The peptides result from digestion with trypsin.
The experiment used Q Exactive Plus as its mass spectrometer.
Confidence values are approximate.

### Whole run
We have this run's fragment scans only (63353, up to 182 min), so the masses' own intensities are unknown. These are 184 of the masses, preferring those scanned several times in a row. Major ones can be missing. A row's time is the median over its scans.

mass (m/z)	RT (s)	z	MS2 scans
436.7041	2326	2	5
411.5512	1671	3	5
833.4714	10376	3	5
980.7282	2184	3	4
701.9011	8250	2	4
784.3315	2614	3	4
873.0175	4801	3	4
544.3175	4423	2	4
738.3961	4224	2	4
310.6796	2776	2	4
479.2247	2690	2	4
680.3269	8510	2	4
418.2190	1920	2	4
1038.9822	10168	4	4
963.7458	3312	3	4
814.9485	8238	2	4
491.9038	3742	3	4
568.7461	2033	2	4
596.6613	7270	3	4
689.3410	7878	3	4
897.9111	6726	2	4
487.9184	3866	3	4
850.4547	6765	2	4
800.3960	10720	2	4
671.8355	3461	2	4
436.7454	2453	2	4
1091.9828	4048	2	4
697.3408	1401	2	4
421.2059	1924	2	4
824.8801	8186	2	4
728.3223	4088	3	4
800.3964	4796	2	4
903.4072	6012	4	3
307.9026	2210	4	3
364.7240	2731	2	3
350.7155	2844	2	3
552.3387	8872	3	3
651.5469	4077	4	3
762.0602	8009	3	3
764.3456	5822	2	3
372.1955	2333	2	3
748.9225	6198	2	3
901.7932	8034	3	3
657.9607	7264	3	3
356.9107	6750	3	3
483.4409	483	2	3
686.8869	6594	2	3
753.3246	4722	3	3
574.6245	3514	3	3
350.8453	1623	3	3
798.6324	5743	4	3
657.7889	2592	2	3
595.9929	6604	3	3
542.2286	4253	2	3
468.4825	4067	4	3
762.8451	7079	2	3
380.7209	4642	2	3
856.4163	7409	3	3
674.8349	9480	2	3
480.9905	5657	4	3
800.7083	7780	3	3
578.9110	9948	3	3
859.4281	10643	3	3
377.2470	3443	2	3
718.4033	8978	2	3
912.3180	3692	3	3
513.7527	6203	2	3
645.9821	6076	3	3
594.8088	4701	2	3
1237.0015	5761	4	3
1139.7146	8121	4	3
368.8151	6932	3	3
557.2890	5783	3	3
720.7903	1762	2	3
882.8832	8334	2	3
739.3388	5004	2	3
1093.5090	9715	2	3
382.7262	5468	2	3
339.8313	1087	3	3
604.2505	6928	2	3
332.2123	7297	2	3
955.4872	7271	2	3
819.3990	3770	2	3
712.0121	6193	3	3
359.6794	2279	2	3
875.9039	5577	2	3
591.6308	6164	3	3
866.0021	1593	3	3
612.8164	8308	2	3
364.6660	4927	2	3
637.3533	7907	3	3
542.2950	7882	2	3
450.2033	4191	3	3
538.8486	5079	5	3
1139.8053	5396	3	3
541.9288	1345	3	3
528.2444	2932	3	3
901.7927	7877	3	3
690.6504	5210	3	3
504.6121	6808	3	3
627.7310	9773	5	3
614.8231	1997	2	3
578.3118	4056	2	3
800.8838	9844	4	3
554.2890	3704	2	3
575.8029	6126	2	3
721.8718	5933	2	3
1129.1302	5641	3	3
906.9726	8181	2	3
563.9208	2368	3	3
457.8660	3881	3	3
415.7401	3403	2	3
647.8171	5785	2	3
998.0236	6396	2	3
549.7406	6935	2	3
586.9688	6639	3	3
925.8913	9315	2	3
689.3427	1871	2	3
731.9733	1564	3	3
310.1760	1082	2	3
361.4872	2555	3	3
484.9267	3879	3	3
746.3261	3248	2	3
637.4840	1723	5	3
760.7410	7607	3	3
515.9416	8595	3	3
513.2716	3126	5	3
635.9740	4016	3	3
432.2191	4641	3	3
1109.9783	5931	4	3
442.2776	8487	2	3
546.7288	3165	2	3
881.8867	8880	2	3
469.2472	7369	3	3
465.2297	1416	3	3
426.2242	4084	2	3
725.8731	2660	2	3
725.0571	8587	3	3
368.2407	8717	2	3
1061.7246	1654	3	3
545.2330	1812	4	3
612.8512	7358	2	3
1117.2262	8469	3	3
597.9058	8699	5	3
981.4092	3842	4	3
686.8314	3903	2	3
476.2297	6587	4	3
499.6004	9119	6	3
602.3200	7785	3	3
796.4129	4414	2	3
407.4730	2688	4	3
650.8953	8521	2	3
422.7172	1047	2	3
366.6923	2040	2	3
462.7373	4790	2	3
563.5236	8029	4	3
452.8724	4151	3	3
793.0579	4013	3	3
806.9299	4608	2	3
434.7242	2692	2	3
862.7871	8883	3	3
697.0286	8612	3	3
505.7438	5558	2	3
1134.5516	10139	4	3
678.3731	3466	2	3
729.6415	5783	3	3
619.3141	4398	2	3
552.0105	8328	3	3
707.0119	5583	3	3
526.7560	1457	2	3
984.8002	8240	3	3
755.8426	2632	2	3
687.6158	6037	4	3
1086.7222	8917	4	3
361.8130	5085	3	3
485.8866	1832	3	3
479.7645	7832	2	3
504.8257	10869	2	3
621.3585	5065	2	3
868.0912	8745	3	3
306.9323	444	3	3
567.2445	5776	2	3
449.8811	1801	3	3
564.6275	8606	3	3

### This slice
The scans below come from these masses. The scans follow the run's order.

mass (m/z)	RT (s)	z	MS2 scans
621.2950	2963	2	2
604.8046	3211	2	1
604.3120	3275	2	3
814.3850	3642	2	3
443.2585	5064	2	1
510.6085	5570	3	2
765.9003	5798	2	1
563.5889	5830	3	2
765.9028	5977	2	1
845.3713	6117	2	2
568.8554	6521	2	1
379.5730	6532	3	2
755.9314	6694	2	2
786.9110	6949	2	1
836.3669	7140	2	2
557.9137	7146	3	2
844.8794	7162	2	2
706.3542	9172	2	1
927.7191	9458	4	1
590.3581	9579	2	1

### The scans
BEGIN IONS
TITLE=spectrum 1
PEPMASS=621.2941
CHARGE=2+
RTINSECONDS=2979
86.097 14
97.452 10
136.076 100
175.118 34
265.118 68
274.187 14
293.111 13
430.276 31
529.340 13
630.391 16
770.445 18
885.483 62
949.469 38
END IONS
Candidate sequences: {"YEDGM(ox)TVGVVR": "99%"}
Peak labels:
136.08	Imm-Y
265.12	a2
949.47	y9
175.12	y1
430.28	y4
770.45	y8-CH4SO
630.39	y6
274.19	y2
293.11	b2
529.34	y5

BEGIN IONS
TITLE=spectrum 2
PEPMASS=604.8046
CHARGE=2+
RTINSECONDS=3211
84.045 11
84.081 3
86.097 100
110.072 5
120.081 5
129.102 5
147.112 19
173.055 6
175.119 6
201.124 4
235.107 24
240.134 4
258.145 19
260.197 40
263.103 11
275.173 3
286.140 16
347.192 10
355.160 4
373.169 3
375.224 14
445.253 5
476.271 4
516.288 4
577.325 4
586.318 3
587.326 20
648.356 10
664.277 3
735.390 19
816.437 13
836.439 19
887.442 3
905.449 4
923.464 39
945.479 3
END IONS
Candidate sequences: {"DGLSTSATTN(deam)LK": "99%"}
Peak labels:
86.10	Imm-L/I
260.20	y2
923.46	y9
836.44	y8
735.39	y7
147.11	y1
258.15	a3
286.14	b3
375.22	y3
648.36	y6
173.06	b2
129.10	y1-H2O
355.16	b4-H2O
476.27	y4
905.45	y9-H2O
577.33	y5
201.12	int(LS)
373.17	b4
84.08	Imm-K-NH3

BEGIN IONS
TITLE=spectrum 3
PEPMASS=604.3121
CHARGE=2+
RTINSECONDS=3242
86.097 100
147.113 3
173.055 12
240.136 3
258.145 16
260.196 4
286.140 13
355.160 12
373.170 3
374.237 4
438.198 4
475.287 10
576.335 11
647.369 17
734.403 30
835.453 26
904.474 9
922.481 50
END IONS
Against scan 2, the neutral mass is about 0.99 Da lighter. Shared peaks include that scan's b2, b3, b4, y1 and y2. Moved by the same mass: that scan's y3 to 374.24, y4 to 475.29, y5 to 576.34, y6 to 647.37, y7 to 734.40.
Candidate sequences: {"DGLSTSATTNLK": "99%"}
Peak labels:
86.10	Imm-L/I
922.48	y9
734.40	y7
835.45	y8
647.37	y6
258.15	a3
286.14	b3
173.06	b2
355.16	b4-H2O
576.34	y5
475.29	y4
904.47	y9-H2O
374.24	y3
260.20	y2
147.11	y1
373.17	b4

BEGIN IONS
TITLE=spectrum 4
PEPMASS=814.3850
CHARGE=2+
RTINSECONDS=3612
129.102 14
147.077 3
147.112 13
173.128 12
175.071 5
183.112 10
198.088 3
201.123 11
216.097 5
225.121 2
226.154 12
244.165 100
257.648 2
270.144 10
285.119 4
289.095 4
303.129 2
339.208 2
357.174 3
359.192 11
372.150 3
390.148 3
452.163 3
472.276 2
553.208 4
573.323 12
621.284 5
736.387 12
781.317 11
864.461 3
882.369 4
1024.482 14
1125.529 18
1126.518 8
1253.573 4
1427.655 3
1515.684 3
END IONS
Candidate sequences: {"ISSSQTC(cam)QYTLDPK": "99%"}
Peak labels:
244.17	y2
1125.53	y9
1024.48	y8
129.10	y1-H2O
147.11	y1
736.39	y6
173.13	a2
573.32	y5
226.15	y2-H2O
201.12	b2
359.19	y3
183.11	b2-H2O
270.14	b3-H2O
216.10	int(SQ)
175.07	int(SS)
553.21	int(TC(cam)QY)
285.12	int(SSQ-H2O)
1253.57	y10
289.10	int(C(cam)Q)
1427.66	y12
198.09	int(SQ-H2O)
147.08	int(SS-CO)
357.17	b4-H2O
452.16	int(C(cam)QY)
472.28	y4
303.13	int(SSQ)

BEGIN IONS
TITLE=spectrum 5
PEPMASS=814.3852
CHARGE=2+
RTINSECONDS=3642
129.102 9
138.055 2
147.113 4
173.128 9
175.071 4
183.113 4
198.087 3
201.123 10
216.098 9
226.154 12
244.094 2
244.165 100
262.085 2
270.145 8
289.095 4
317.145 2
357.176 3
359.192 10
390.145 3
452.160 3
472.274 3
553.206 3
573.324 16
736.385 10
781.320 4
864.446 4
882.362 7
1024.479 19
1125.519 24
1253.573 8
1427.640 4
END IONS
Same precursor as scan 4. Shared peaks include scan 4's y3, y4, y5, y6, y8, y9, y10 and y12.
Candidate sequences: {"ISSSQTC(cam)QYTLDPK": "99%"}
Peak labels:
244.17	y2
1125.52	y9
1024.48	y8
573.32	y5
226.15	y2-H2O
201.12	b2
359.19	y3
736.39	y6
216.10	int(SQ)
129.10	y1-H2O
173.13	a2
270.15	b3-H2O
1253.57	y10
289.10	int(C(cam)Q)
864.45	y7
175.07	int(SS)
1427.64	y12
183.11	b2-H2O
147.11	y1
390.15	int(QTC(cam))
452.16	int(C(cam)QY)
553.21	int(TC(cam)QY)
357.18	b4-H2O
472.27	y4
198.09	int(SQ-H2O)
262.09	int(TC(cam))
317.15	int(SQT)

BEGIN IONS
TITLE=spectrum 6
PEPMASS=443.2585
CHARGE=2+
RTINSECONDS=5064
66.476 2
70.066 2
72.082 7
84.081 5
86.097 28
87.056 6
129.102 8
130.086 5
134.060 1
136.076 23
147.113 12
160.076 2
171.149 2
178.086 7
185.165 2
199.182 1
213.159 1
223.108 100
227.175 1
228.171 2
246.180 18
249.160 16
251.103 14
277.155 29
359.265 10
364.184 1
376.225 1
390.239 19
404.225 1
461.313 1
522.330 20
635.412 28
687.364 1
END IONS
Candidate sequences: {"SYIYLVK": "99%"}
Peak labels:
223.11	a2
277.16	int(YI)
86.10	Imm-L/I
635.41	y5
136.08	Imm-Y
522.33	y4
390.24	int(IYL)
246.18	y2
249.16	int(YI-CO)
251.10	b2
147.11	y1
359.27	y3
129.10	y1-H2O
72.08	Imm-V
84.08	Imm-K-NH3
130.09	y1-NH3
185.17	int(LV-CO)
228.17	y2-H2O
213.16	int(LV)
376.23	int(YLV)
364.18	b3

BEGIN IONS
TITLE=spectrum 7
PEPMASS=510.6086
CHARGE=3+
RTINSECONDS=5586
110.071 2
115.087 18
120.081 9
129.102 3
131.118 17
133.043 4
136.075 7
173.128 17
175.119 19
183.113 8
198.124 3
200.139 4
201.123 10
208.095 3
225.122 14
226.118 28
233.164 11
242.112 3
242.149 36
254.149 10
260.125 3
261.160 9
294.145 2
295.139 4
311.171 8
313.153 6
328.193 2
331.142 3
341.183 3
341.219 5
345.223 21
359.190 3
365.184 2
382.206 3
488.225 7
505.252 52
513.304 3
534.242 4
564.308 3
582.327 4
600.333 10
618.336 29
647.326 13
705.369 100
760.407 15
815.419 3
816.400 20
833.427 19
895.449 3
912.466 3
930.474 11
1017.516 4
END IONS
Candidate sequences: {"LQVTASPQSLC(cam)GLR": "99%"}
Peak labels:
705.37	y6
505.25	y4
242.15	b2
618.34	y5
226.12	int(PQ)
345.22	y3
816.40	y7-NH3
833.43	y7
175.12	y1
173.13	int(VT-CO)
225.12	b2-NH3
930.47	y8
201.12	int(VT)
600.33	b6
183.11	int(VT-H2O)
488.23	y4-NH3
341.22	b3
582.33	b6-H2O
1017.52	y9
133.04	Imm-C(cam)
912.47	b9
359.19	int(VTAS)
815.42	y7-H2O
198.12	int(PQ-CO)
513.30	b5
260.13	int(TAS)
895.45	b9-NH3
242.11	int(TAS-H2O)
331.14	int(LC(cam)G)
328.19	y3-NH3

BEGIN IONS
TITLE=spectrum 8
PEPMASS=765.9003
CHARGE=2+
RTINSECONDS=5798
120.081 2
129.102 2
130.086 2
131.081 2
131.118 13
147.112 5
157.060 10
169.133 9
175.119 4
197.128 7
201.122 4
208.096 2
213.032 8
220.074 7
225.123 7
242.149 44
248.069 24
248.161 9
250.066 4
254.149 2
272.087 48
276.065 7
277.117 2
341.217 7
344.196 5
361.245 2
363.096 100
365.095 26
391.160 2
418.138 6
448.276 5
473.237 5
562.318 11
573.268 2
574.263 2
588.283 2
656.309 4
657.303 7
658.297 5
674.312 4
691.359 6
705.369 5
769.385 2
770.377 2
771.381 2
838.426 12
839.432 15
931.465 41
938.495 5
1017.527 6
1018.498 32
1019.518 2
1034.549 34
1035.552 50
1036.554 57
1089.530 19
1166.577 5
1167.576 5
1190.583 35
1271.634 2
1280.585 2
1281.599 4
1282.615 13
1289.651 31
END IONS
Relative to scan 7, the neutral mass is about 0.98 Da heavier. Shared peaks include that scan's b2, b3, y1 and y6. Shifted by that mass: scan 7's y8 to 931.47, y9 to 1018.50.
Candidate sequences: {"LQVTASPQ(deam)SLC(cam)GLR": "98%"}
Peak labels:
242.15	b2
931.47	y8
1190.58	y11
1018.50	y9
1289.65	y12
1089.53	y10
341.22	b3
225.12	b2-NH3
705.37	y6
175.12	y1
1271.63	y12-H2O

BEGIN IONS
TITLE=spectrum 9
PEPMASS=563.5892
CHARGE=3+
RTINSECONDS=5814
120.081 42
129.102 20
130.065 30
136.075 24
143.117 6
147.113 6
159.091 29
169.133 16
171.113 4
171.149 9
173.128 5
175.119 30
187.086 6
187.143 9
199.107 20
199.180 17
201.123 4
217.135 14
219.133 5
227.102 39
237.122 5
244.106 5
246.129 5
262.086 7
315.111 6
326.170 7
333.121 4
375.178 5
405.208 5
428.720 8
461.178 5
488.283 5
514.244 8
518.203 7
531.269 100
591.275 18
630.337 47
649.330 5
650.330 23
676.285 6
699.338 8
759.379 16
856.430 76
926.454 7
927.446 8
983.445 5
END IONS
Candidate sequences: {"C(cam)TAQGWEPEVPC(cam)VR": "99%"}
Peak labels:
531.27	y4
856.43	y7
630.34	y5
227.10	int(EP)
175.12	y1
159.09	Imm-W
199.11	int(EP-CO)
759.38	y6
428.72	y7++
514.24	y4-NH3
262.09	b2
518.20	b5
326.17	int(PEV)
315.11	b3-H2O
244.11	int(GW)
461.18	b4
333.12	b3

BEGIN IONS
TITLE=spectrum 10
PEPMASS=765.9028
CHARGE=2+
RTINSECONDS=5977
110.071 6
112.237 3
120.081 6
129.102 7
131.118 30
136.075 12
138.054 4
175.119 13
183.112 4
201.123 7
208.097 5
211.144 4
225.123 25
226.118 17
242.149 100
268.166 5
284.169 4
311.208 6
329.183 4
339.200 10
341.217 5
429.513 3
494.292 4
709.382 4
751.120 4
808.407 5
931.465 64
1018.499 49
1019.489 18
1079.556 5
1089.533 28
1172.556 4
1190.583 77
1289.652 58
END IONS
The same precursor as scan 8, but 3 min later. Shared peaks include that scan's b2, b3, y1, y8, y9, y10, y11 and y12.
Candidate sequences: {"LQVTASPQ(deam)SLC(cam)GLR": "75%", "something unlisted": "25%"}
Peak labels:
242.15	b2
1190.58	y11
931.47	y8
1289.65	y12
1018.50	y9
1089.53	y10
225.12	b2-NH3
175.12	y1
201.12	int(VT)
341.22	b3
183.11	int(VT-H2O)
329.18	int(QVT)

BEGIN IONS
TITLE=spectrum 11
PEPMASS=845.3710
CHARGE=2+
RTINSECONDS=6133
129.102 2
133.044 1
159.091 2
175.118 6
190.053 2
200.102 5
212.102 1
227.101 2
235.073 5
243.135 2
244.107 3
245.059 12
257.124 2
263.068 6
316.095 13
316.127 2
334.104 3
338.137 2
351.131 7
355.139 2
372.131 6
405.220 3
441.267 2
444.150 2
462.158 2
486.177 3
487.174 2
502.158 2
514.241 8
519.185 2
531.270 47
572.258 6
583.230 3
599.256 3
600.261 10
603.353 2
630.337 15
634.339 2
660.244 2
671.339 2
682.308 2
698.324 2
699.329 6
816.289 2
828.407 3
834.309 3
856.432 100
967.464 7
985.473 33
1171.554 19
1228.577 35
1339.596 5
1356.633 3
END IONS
Candidate sequences: no peptide assigned

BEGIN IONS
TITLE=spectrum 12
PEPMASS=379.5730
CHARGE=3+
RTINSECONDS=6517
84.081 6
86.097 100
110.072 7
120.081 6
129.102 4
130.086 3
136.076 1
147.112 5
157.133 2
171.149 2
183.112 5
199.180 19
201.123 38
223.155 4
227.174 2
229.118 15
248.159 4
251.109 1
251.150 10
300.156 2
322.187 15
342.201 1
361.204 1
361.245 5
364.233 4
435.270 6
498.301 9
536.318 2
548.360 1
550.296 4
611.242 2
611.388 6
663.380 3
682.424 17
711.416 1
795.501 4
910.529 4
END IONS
Candidate sequences: {"LLDLAIHITK": "99%"}
Peak labels:
86.10	Imm-L/I
201.12	int(LD-CO)
199.18	a2
682.42	y6
322.19	int(AIH)
229.12	int(LD)
251.15	int(IH)
498.30	y4
110.07	Imm-H
611.39	y5
84.08	Imm-K-NH3
435.27	int(LAIH)
361.25	y3
147.11	y1
364.23	int(IHI)
910.53	y8
129.10	y1-H2O
248.16	y2
223.16	int(IH-CO)
795.50	y7
130.09	y1-NH3
300.16	int(DLA)
227.17	b2
342.20	b3

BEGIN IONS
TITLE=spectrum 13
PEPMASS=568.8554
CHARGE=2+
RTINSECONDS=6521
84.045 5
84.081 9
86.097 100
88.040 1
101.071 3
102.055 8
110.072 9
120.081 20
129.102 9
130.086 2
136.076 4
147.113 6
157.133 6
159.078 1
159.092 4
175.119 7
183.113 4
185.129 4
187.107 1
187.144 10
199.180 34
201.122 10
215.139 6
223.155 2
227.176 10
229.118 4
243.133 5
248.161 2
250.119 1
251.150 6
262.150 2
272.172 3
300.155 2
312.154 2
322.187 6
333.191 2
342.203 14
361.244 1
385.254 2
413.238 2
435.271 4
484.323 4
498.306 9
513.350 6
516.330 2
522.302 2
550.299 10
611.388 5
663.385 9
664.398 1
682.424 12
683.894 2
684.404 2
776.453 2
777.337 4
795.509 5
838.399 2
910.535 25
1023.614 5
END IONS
Same neutral mass as scan 12, in a different charge state and at about the same time. The peaks in common include that scan's y1, y2, y3, y4, y5, y6, y7 and y8.
Candidate sequences: {"LLDLAIHITK": "99%"}
Peak labels:
86.10	Imm-L/I
199.18	a2
910.54	y8
342.20	b3
682.42	y6
227.18	b2
187.14	int(IT-CO)
201.12	int(LD-CO)
84.08	Imm-K-NH3
498.31	y4
110.07	Imm-H
129.10	y1-H2O
147.11	y1
157.13	int(LA-CO)
215.14	int(IT)
322.19	int(AIH)
251.15	int(IH)
611.39	y5
795.51	y7
1023.61	y9
435.27	int(LAIH)
185.13	int(LA)
229.12	int(LD)
130.09	y1-NH3
413.24	int(LDLA)
300.16	int(DLA)
223.16	int(IH-CO)
248.16	y2
88.04	Imm-D
361.24	y3

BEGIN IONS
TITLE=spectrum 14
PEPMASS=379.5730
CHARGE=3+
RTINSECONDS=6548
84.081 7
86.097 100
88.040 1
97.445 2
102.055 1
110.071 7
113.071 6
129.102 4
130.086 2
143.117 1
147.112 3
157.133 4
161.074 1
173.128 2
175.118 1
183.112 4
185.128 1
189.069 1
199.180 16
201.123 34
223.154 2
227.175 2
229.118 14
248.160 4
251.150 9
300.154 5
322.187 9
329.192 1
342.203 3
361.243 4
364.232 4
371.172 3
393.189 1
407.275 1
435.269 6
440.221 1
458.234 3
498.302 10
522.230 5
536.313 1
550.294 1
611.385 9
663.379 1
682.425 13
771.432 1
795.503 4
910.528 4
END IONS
The same precursor as scan 12. Shared peaks include that scan's y1, y2, y3, y4, y5, y6, y7 and y8.
Candidate sequences: {"LLDLAIHITK": "99%"}
Peak labels:
86.10	Imm-L/I
201.12	int(LD-CO)
199.18	a2
229.12	int(LD)
682.43	y6
498.30	y4
251.15	int(IH)
322.19	int(AIH)
611.39	y5
110.07	Imm-H
84.08	Imm-K-NH3
435.27	int(LAIH)
300.15	int(DLA)
248.16	y2
910.53	y8
157.13	int(LA-CO)
364.23	int(IHI)
795.50	y7
361.24	y3
129.10	y1-H2O
342.20	b3
147.11	y1
227.18	b2
130.09	y1-NH3
223.15	int(IH-CO)
88.04	Imm-D
185.13	int(LA)

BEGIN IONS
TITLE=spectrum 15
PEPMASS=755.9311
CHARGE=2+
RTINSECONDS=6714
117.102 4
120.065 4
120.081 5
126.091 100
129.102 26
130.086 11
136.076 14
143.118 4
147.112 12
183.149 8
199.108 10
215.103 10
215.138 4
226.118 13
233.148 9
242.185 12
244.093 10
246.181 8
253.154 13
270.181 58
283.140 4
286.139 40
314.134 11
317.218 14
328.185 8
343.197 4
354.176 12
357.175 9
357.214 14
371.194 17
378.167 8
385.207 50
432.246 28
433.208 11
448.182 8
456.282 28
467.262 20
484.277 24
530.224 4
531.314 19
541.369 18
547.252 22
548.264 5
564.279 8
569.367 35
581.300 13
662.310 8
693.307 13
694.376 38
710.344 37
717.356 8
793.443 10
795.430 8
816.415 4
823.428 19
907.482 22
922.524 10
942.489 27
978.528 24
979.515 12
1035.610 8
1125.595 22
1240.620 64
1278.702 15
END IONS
Candidate sequences: {"IKDVIPQGAINELT": "90%"}
Peak labels:
569.37	b5
456.28	b4
942.49	y9
541.37	a5
1278.70	b12
357.21	b3
242.19	b2
922.52	b9
233.15	y2
1035.61	b10
215.14	y2-H2O
120.07	y1

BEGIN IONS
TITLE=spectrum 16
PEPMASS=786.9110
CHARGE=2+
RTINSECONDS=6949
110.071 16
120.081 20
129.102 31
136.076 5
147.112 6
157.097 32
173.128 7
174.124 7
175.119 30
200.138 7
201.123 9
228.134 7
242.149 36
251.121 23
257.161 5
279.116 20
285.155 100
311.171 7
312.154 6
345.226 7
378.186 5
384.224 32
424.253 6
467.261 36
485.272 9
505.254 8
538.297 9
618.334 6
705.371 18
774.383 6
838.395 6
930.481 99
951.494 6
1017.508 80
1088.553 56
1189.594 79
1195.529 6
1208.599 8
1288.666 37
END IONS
Against scan 7, the neutral mass is about 43.00 Da heavier. Recurring here: that scan's y1, y3, y4, y5, y6, y8 and y9. Moved by the same mass: scan 7's b2 to 285.16, b3 to 384.22.
Candidate sequences: {"(carb)-LQVTASPQSLC(cam)GLR": "90%"}
Peak labels:
285.16	b2
930.48	y8
1017.51	y9
1189.59	y11
1088.55	y10
1288.67	y12
467.26	b4-H2O
157.10	b1
384.22	b3
129.10	a1
175.12	y1
705.37	y6
201.12	int(VT)
538.30	b5-H2O
485.27	b4
505.25	y4
200.14	int(QV-CO)
345.23	y3
173.13	int(VT-CO)
228.13	int(QV)
618.33	y5
257.16	a2

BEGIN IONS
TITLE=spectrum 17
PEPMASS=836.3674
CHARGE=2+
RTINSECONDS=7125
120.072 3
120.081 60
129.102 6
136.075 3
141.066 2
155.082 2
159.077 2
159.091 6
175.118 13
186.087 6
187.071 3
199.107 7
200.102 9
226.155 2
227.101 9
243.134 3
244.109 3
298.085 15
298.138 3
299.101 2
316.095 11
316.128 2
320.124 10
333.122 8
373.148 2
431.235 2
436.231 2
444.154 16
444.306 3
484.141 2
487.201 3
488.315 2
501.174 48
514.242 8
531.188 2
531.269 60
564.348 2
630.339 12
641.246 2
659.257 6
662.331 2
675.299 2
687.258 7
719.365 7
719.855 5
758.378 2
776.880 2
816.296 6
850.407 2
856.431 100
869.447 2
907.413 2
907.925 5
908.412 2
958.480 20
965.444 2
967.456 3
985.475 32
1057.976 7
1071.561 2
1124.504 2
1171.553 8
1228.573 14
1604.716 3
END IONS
Against scan 9, this peptide measures about 17.03 Da lighter. The peaks in common include that scan's y1, y4, y5 and y7. Moved by the same mass: that scan's b3 to 316.10, b4 to 444.15, b5 to 501.17.
Candidate sequences: {"C(pyrocam)TAQGWEPEVPC(cam)VR": "70%", "something unlisted": "30%"}
Peak labels:
856.43	y7
531.27	y4
501.17	b5
985.48	y8
444.15	b4
298.09	b3-H2O
1228.57	y10
175.12	y1
630.34	y5
316.10	b3
200.10	int(AQ)
227.10	int(EP)
1171.55	y9
514.24	y4-NH3
687.26	b6
199.11	int(EP-CO)
159.09	Imm-W
659.26	a6
186.09	int(QG)
816.30	b7
244.11	int(GW)
967.46	y8-H2O
316.13	int(WE)
373.15	int(GWE)

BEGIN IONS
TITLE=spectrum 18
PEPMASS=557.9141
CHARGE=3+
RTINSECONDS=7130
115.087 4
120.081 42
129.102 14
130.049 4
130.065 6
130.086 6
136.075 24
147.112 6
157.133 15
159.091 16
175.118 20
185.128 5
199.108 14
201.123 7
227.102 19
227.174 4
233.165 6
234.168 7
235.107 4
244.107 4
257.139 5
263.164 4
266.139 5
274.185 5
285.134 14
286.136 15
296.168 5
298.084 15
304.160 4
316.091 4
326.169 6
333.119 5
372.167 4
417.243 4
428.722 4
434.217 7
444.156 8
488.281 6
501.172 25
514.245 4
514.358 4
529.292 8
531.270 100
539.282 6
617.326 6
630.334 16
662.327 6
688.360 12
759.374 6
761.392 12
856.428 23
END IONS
Against scan 9, this peptide measures about 17.03 Da lighter. The peaks in common include that scan's y1, y4, y5, y6, y7 and y7++. Moved by the same mass: that scan's b3 to 316.09, b4 to 444.16, b5 to 501.17.
Candidate sequences: {"C(pyrocam)TAQGWEPEVPC(cam)VR": "70%", "something unlisted": "30%"}
Peak labels:
531.27	y4
501.17	b5
856.43	y7
175.12	y1
227.10	int(EP)
159.09	Imm-W
630.33	y5
298.08	b3-H2O
199.11	int(EP-CO)
444.16	b4
434.22	y3
759.37	y6
326.17	int(PEV)
274.19	y2
266.14	y4++
514.25	y4-NH3
428.72	y7++
244.11	int(GW)
372.17	int(QGW)
316.09	b3

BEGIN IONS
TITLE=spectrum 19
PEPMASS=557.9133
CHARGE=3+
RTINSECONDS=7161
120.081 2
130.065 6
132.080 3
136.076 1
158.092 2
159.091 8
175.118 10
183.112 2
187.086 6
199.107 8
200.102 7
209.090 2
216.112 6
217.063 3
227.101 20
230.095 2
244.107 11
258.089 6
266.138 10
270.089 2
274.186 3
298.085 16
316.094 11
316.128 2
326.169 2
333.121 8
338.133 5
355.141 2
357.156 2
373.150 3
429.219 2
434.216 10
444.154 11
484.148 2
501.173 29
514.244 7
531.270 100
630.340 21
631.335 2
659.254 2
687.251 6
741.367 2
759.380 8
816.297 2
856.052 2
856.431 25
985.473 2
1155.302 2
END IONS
Against scan 9, this peptide measures about 17.03 Da lighter. Recurring here: scan 9's y1, y4, y5, y6 and y7. Moved by the same mass: that scan's b3 to 316.09, b4 to 444.15, b5 to 501.17.
Candidate sequences: {"C(pyrocam)TAQGWEPEVPC(cam)VR": "70%", "something unlisted": "30%"}
Peak labels:
531.27	y4
501.17	b5
856.43	y7
630.34	y5
227.10	int(EP)
298.09	b3-H2O
316.09	b3
444.15	b4
244.11	int(GW)
434.22	y3
266.14	y4++
175.12	y1
199.11	int(EP-CO)
759.38	y6
159.09	Imm-W
200.10	int(AQ)
514.24	y4-NH3
258.09	int(PC(cam))
216.11	int(GW-CO)
687.25	b6
217.06	a2
274.19	y2
373.15	int(GWE)
741.37	y6-H2O
230.10	int(PC(cam)-CO)
316.13	int(WE)
659.25	a6
985.47	y8
355.14	int(GWE-H2O)
326.17	int(PEV)
357.16	int(VPC(cam))
816.30	b7
484.15	b5-NH3
209.09	int(EP-H2O)
158.09	y1-NH3

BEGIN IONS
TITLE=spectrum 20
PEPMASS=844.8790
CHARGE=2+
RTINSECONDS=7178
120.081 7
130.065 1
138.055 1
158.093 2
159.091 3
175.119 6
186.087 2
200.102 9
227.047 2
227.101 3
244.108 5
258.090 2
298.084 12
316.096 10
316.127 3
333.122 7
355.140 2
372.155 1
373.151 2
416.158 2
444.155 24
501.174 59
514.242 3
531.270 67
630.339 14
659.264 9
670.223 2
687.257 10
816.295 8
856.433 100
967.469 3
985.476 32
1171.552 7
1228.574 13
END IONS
Same neutral mass as scan 9, at another charge, but 23 min later. The peaks in common include scan 9's b3, y1, y4, y5 and y7.
Candidate sequences: {"C(cam)TAQGWEPEVPC(cam)VR": "99%"}
Peak labels:
856.43	y7
531.27	y4
501.17	b5-NH3
985.48	y8
444.16	b4-NH3
630.34	y5
1228.57	y10
687.26	b6-NH3
200.10	int(AQ)
816.30	b7-NH3
333.12	b3
1171.55	y9
175.12	y1
244.11	int(GW)
316.13	int(WE)
159.09	Imm-W
967.47	y8-H2O
227.10	int(EP)
514.24	y4-NH3
373.15	int(GWE)
355.14	int(GWE-H2O)
258.09	int(PC(cam))
186.09	int(QG)
158.09	y1-NH3

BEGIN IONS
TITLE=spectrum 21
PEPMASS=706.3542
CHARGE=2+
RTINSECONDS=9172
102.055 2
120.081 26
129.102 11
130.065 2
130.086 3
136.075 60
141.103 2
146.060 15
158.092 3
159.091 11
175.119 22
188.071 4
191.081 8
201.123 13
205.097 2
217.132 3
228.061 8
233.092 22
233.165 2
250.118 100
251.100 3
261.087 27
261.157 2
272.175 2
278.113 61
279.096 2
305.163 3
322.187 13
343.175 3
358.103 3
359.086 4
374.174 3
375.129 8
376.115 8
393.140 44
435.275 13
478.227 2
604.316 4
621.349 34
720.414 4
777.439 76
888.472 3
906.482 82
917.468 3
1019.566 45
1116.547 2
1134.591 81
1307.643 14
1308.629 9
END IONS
Candidate sequences: {"NYDIEGVWLFR": "99%"}
Peak labels:
250.12	a2
906.48	y7
1134.59	y9
777.44	y6
278.11	b2
136.08	Imm-Y
1019.57	y8
393.14	b3
621.35	y4
261.09	b2-NH3
120.08	Imm-F
175.12	y1
435.28	y3
322.19	y2
159.09	Imm-W
376.12	b3-NH3
375.13	b3-H2O
720.41	y5
888.47	y7-H2O
343.18	int(GVW)
305.16	y2-NH3
251.10	int(YD-CO)
158.09	y1-NH3
279.10	int(YD)
233.17	int(LF-CO)
102.06	Imm-E
261.16	int(LF)

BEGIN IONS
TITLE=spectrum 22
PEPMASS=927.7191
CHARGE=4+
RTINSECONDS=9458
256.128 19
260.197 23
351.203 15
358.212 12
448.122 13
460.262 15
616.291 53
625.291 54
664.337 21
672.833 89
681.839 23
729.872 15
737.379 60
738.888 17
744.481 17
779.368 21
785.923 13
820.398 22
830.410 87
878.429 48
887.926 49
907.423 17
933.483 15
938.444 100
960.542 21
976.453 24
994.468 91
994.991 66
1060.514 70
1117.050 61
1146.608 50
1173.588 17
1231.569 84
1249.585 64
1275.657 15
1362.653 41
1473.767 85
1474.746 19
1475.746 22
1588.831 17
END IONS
Candidate sequences: {"AQGSHPELSSPASILIMLTDGEPTEGETDRSQILK": "99%"}
Peak labels:
938.44	y17++
994.47	b10
672.83	b14-H2O++
830.41	y15++
1473.77	y13
1231.57	b13-H2O
1060.51	y19++
994.99	y18++
1249.59	b13
1117.05	y20++
737.38	y13++
625.29	b13++
616.29	b13-H2O++
1146.61	y10
887.93	y16++
1362.65	b14
976.45	b10-H2O
260.20	y2
681.84	b14++
820.40	b8
1475.75	b15
960.54	y8
256.13	int(SPA)
1173.59	y21++
744.48	y6
1588.83	b16
907.42	b9
1275.66	y11
729.87	b15-NH3++
785.92	b16-H2O++
358.21	int(LIM)

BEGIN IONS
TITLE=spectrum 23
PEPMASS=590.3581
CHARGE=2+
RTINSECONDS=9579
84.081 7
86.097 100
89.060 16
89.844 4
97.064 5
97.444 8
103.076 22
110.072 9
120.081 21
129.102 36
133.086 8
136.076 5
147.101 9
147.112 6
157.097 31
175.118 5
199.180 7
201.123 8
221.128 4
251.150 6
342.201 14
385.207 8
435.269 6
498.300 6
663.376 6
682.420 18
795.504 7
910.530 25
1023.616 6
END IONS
Against scan 12, this peptide measures about 43.00 Da heavier. Recurring here: that scan's y1, y7 and y8. Moved by the same mass: scan 12's b3 to 385.21.
Candidate sequences: {"(carb)-LLDLAIHITK": "90%"}
Peak labels:
86.10	Imm-L/I
129.10	a1
157.10	b1
910.53	y8
682.42	b6
342.20	int(LDL)
110.07	Imm-H
385.21	b3
84.08	Imm-K-NH3
795.50	y7
147.11	y1
498.30	b4
251.15	int(IH)
435.27	int(LAIH)
1023.62	y9

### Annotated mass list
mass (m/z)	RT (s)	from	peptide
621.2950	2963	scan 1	YEDGM(ox)TVGVVR
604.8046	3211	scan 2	DGLSTSATTN(deam)LK
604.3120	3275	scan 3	DGLSTSATTNLK
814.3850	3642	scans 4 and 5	ISSSQTC(cam)QYTLDPK
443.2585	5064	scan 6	SYIYLVK
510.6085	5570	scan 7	LQVTASPQSLC(cam)GLR
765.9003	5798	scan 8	LQVTASPQ(deam)SLC(cam)GLR
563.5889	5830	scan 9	C(cam)TAQGWEPEVPC(cam)VR
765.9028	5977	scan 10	LQVTASPQ(deam)SLC(cam)GLR (uncertain)
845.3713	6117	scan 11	not assigned
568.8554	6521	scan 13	LLDLAIHITK
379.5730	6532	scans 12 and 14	LLDLAIHITK
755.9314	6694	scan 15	IKDVIPQGAINELT
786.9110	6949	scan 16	(carb)-LQVTASPQSLC(cam)GLR
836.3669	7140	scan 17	C(pyrocam)TAQGWEPEVPC(cam)VR (uncertain)
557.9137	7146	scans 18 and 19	C(pyrocam)TAQGWEPEVPC(cam)VR (uncertain)
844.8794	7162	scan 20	C(cam)TAQGWEPEVPC(cam)VR
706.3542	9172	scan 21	NYDIEGVWLFR
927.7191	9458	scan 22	AQGSHPELSSPASILIMLTDGEPTEGETDRSQILK
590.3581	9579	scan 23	(carb)-LLDLAIHITK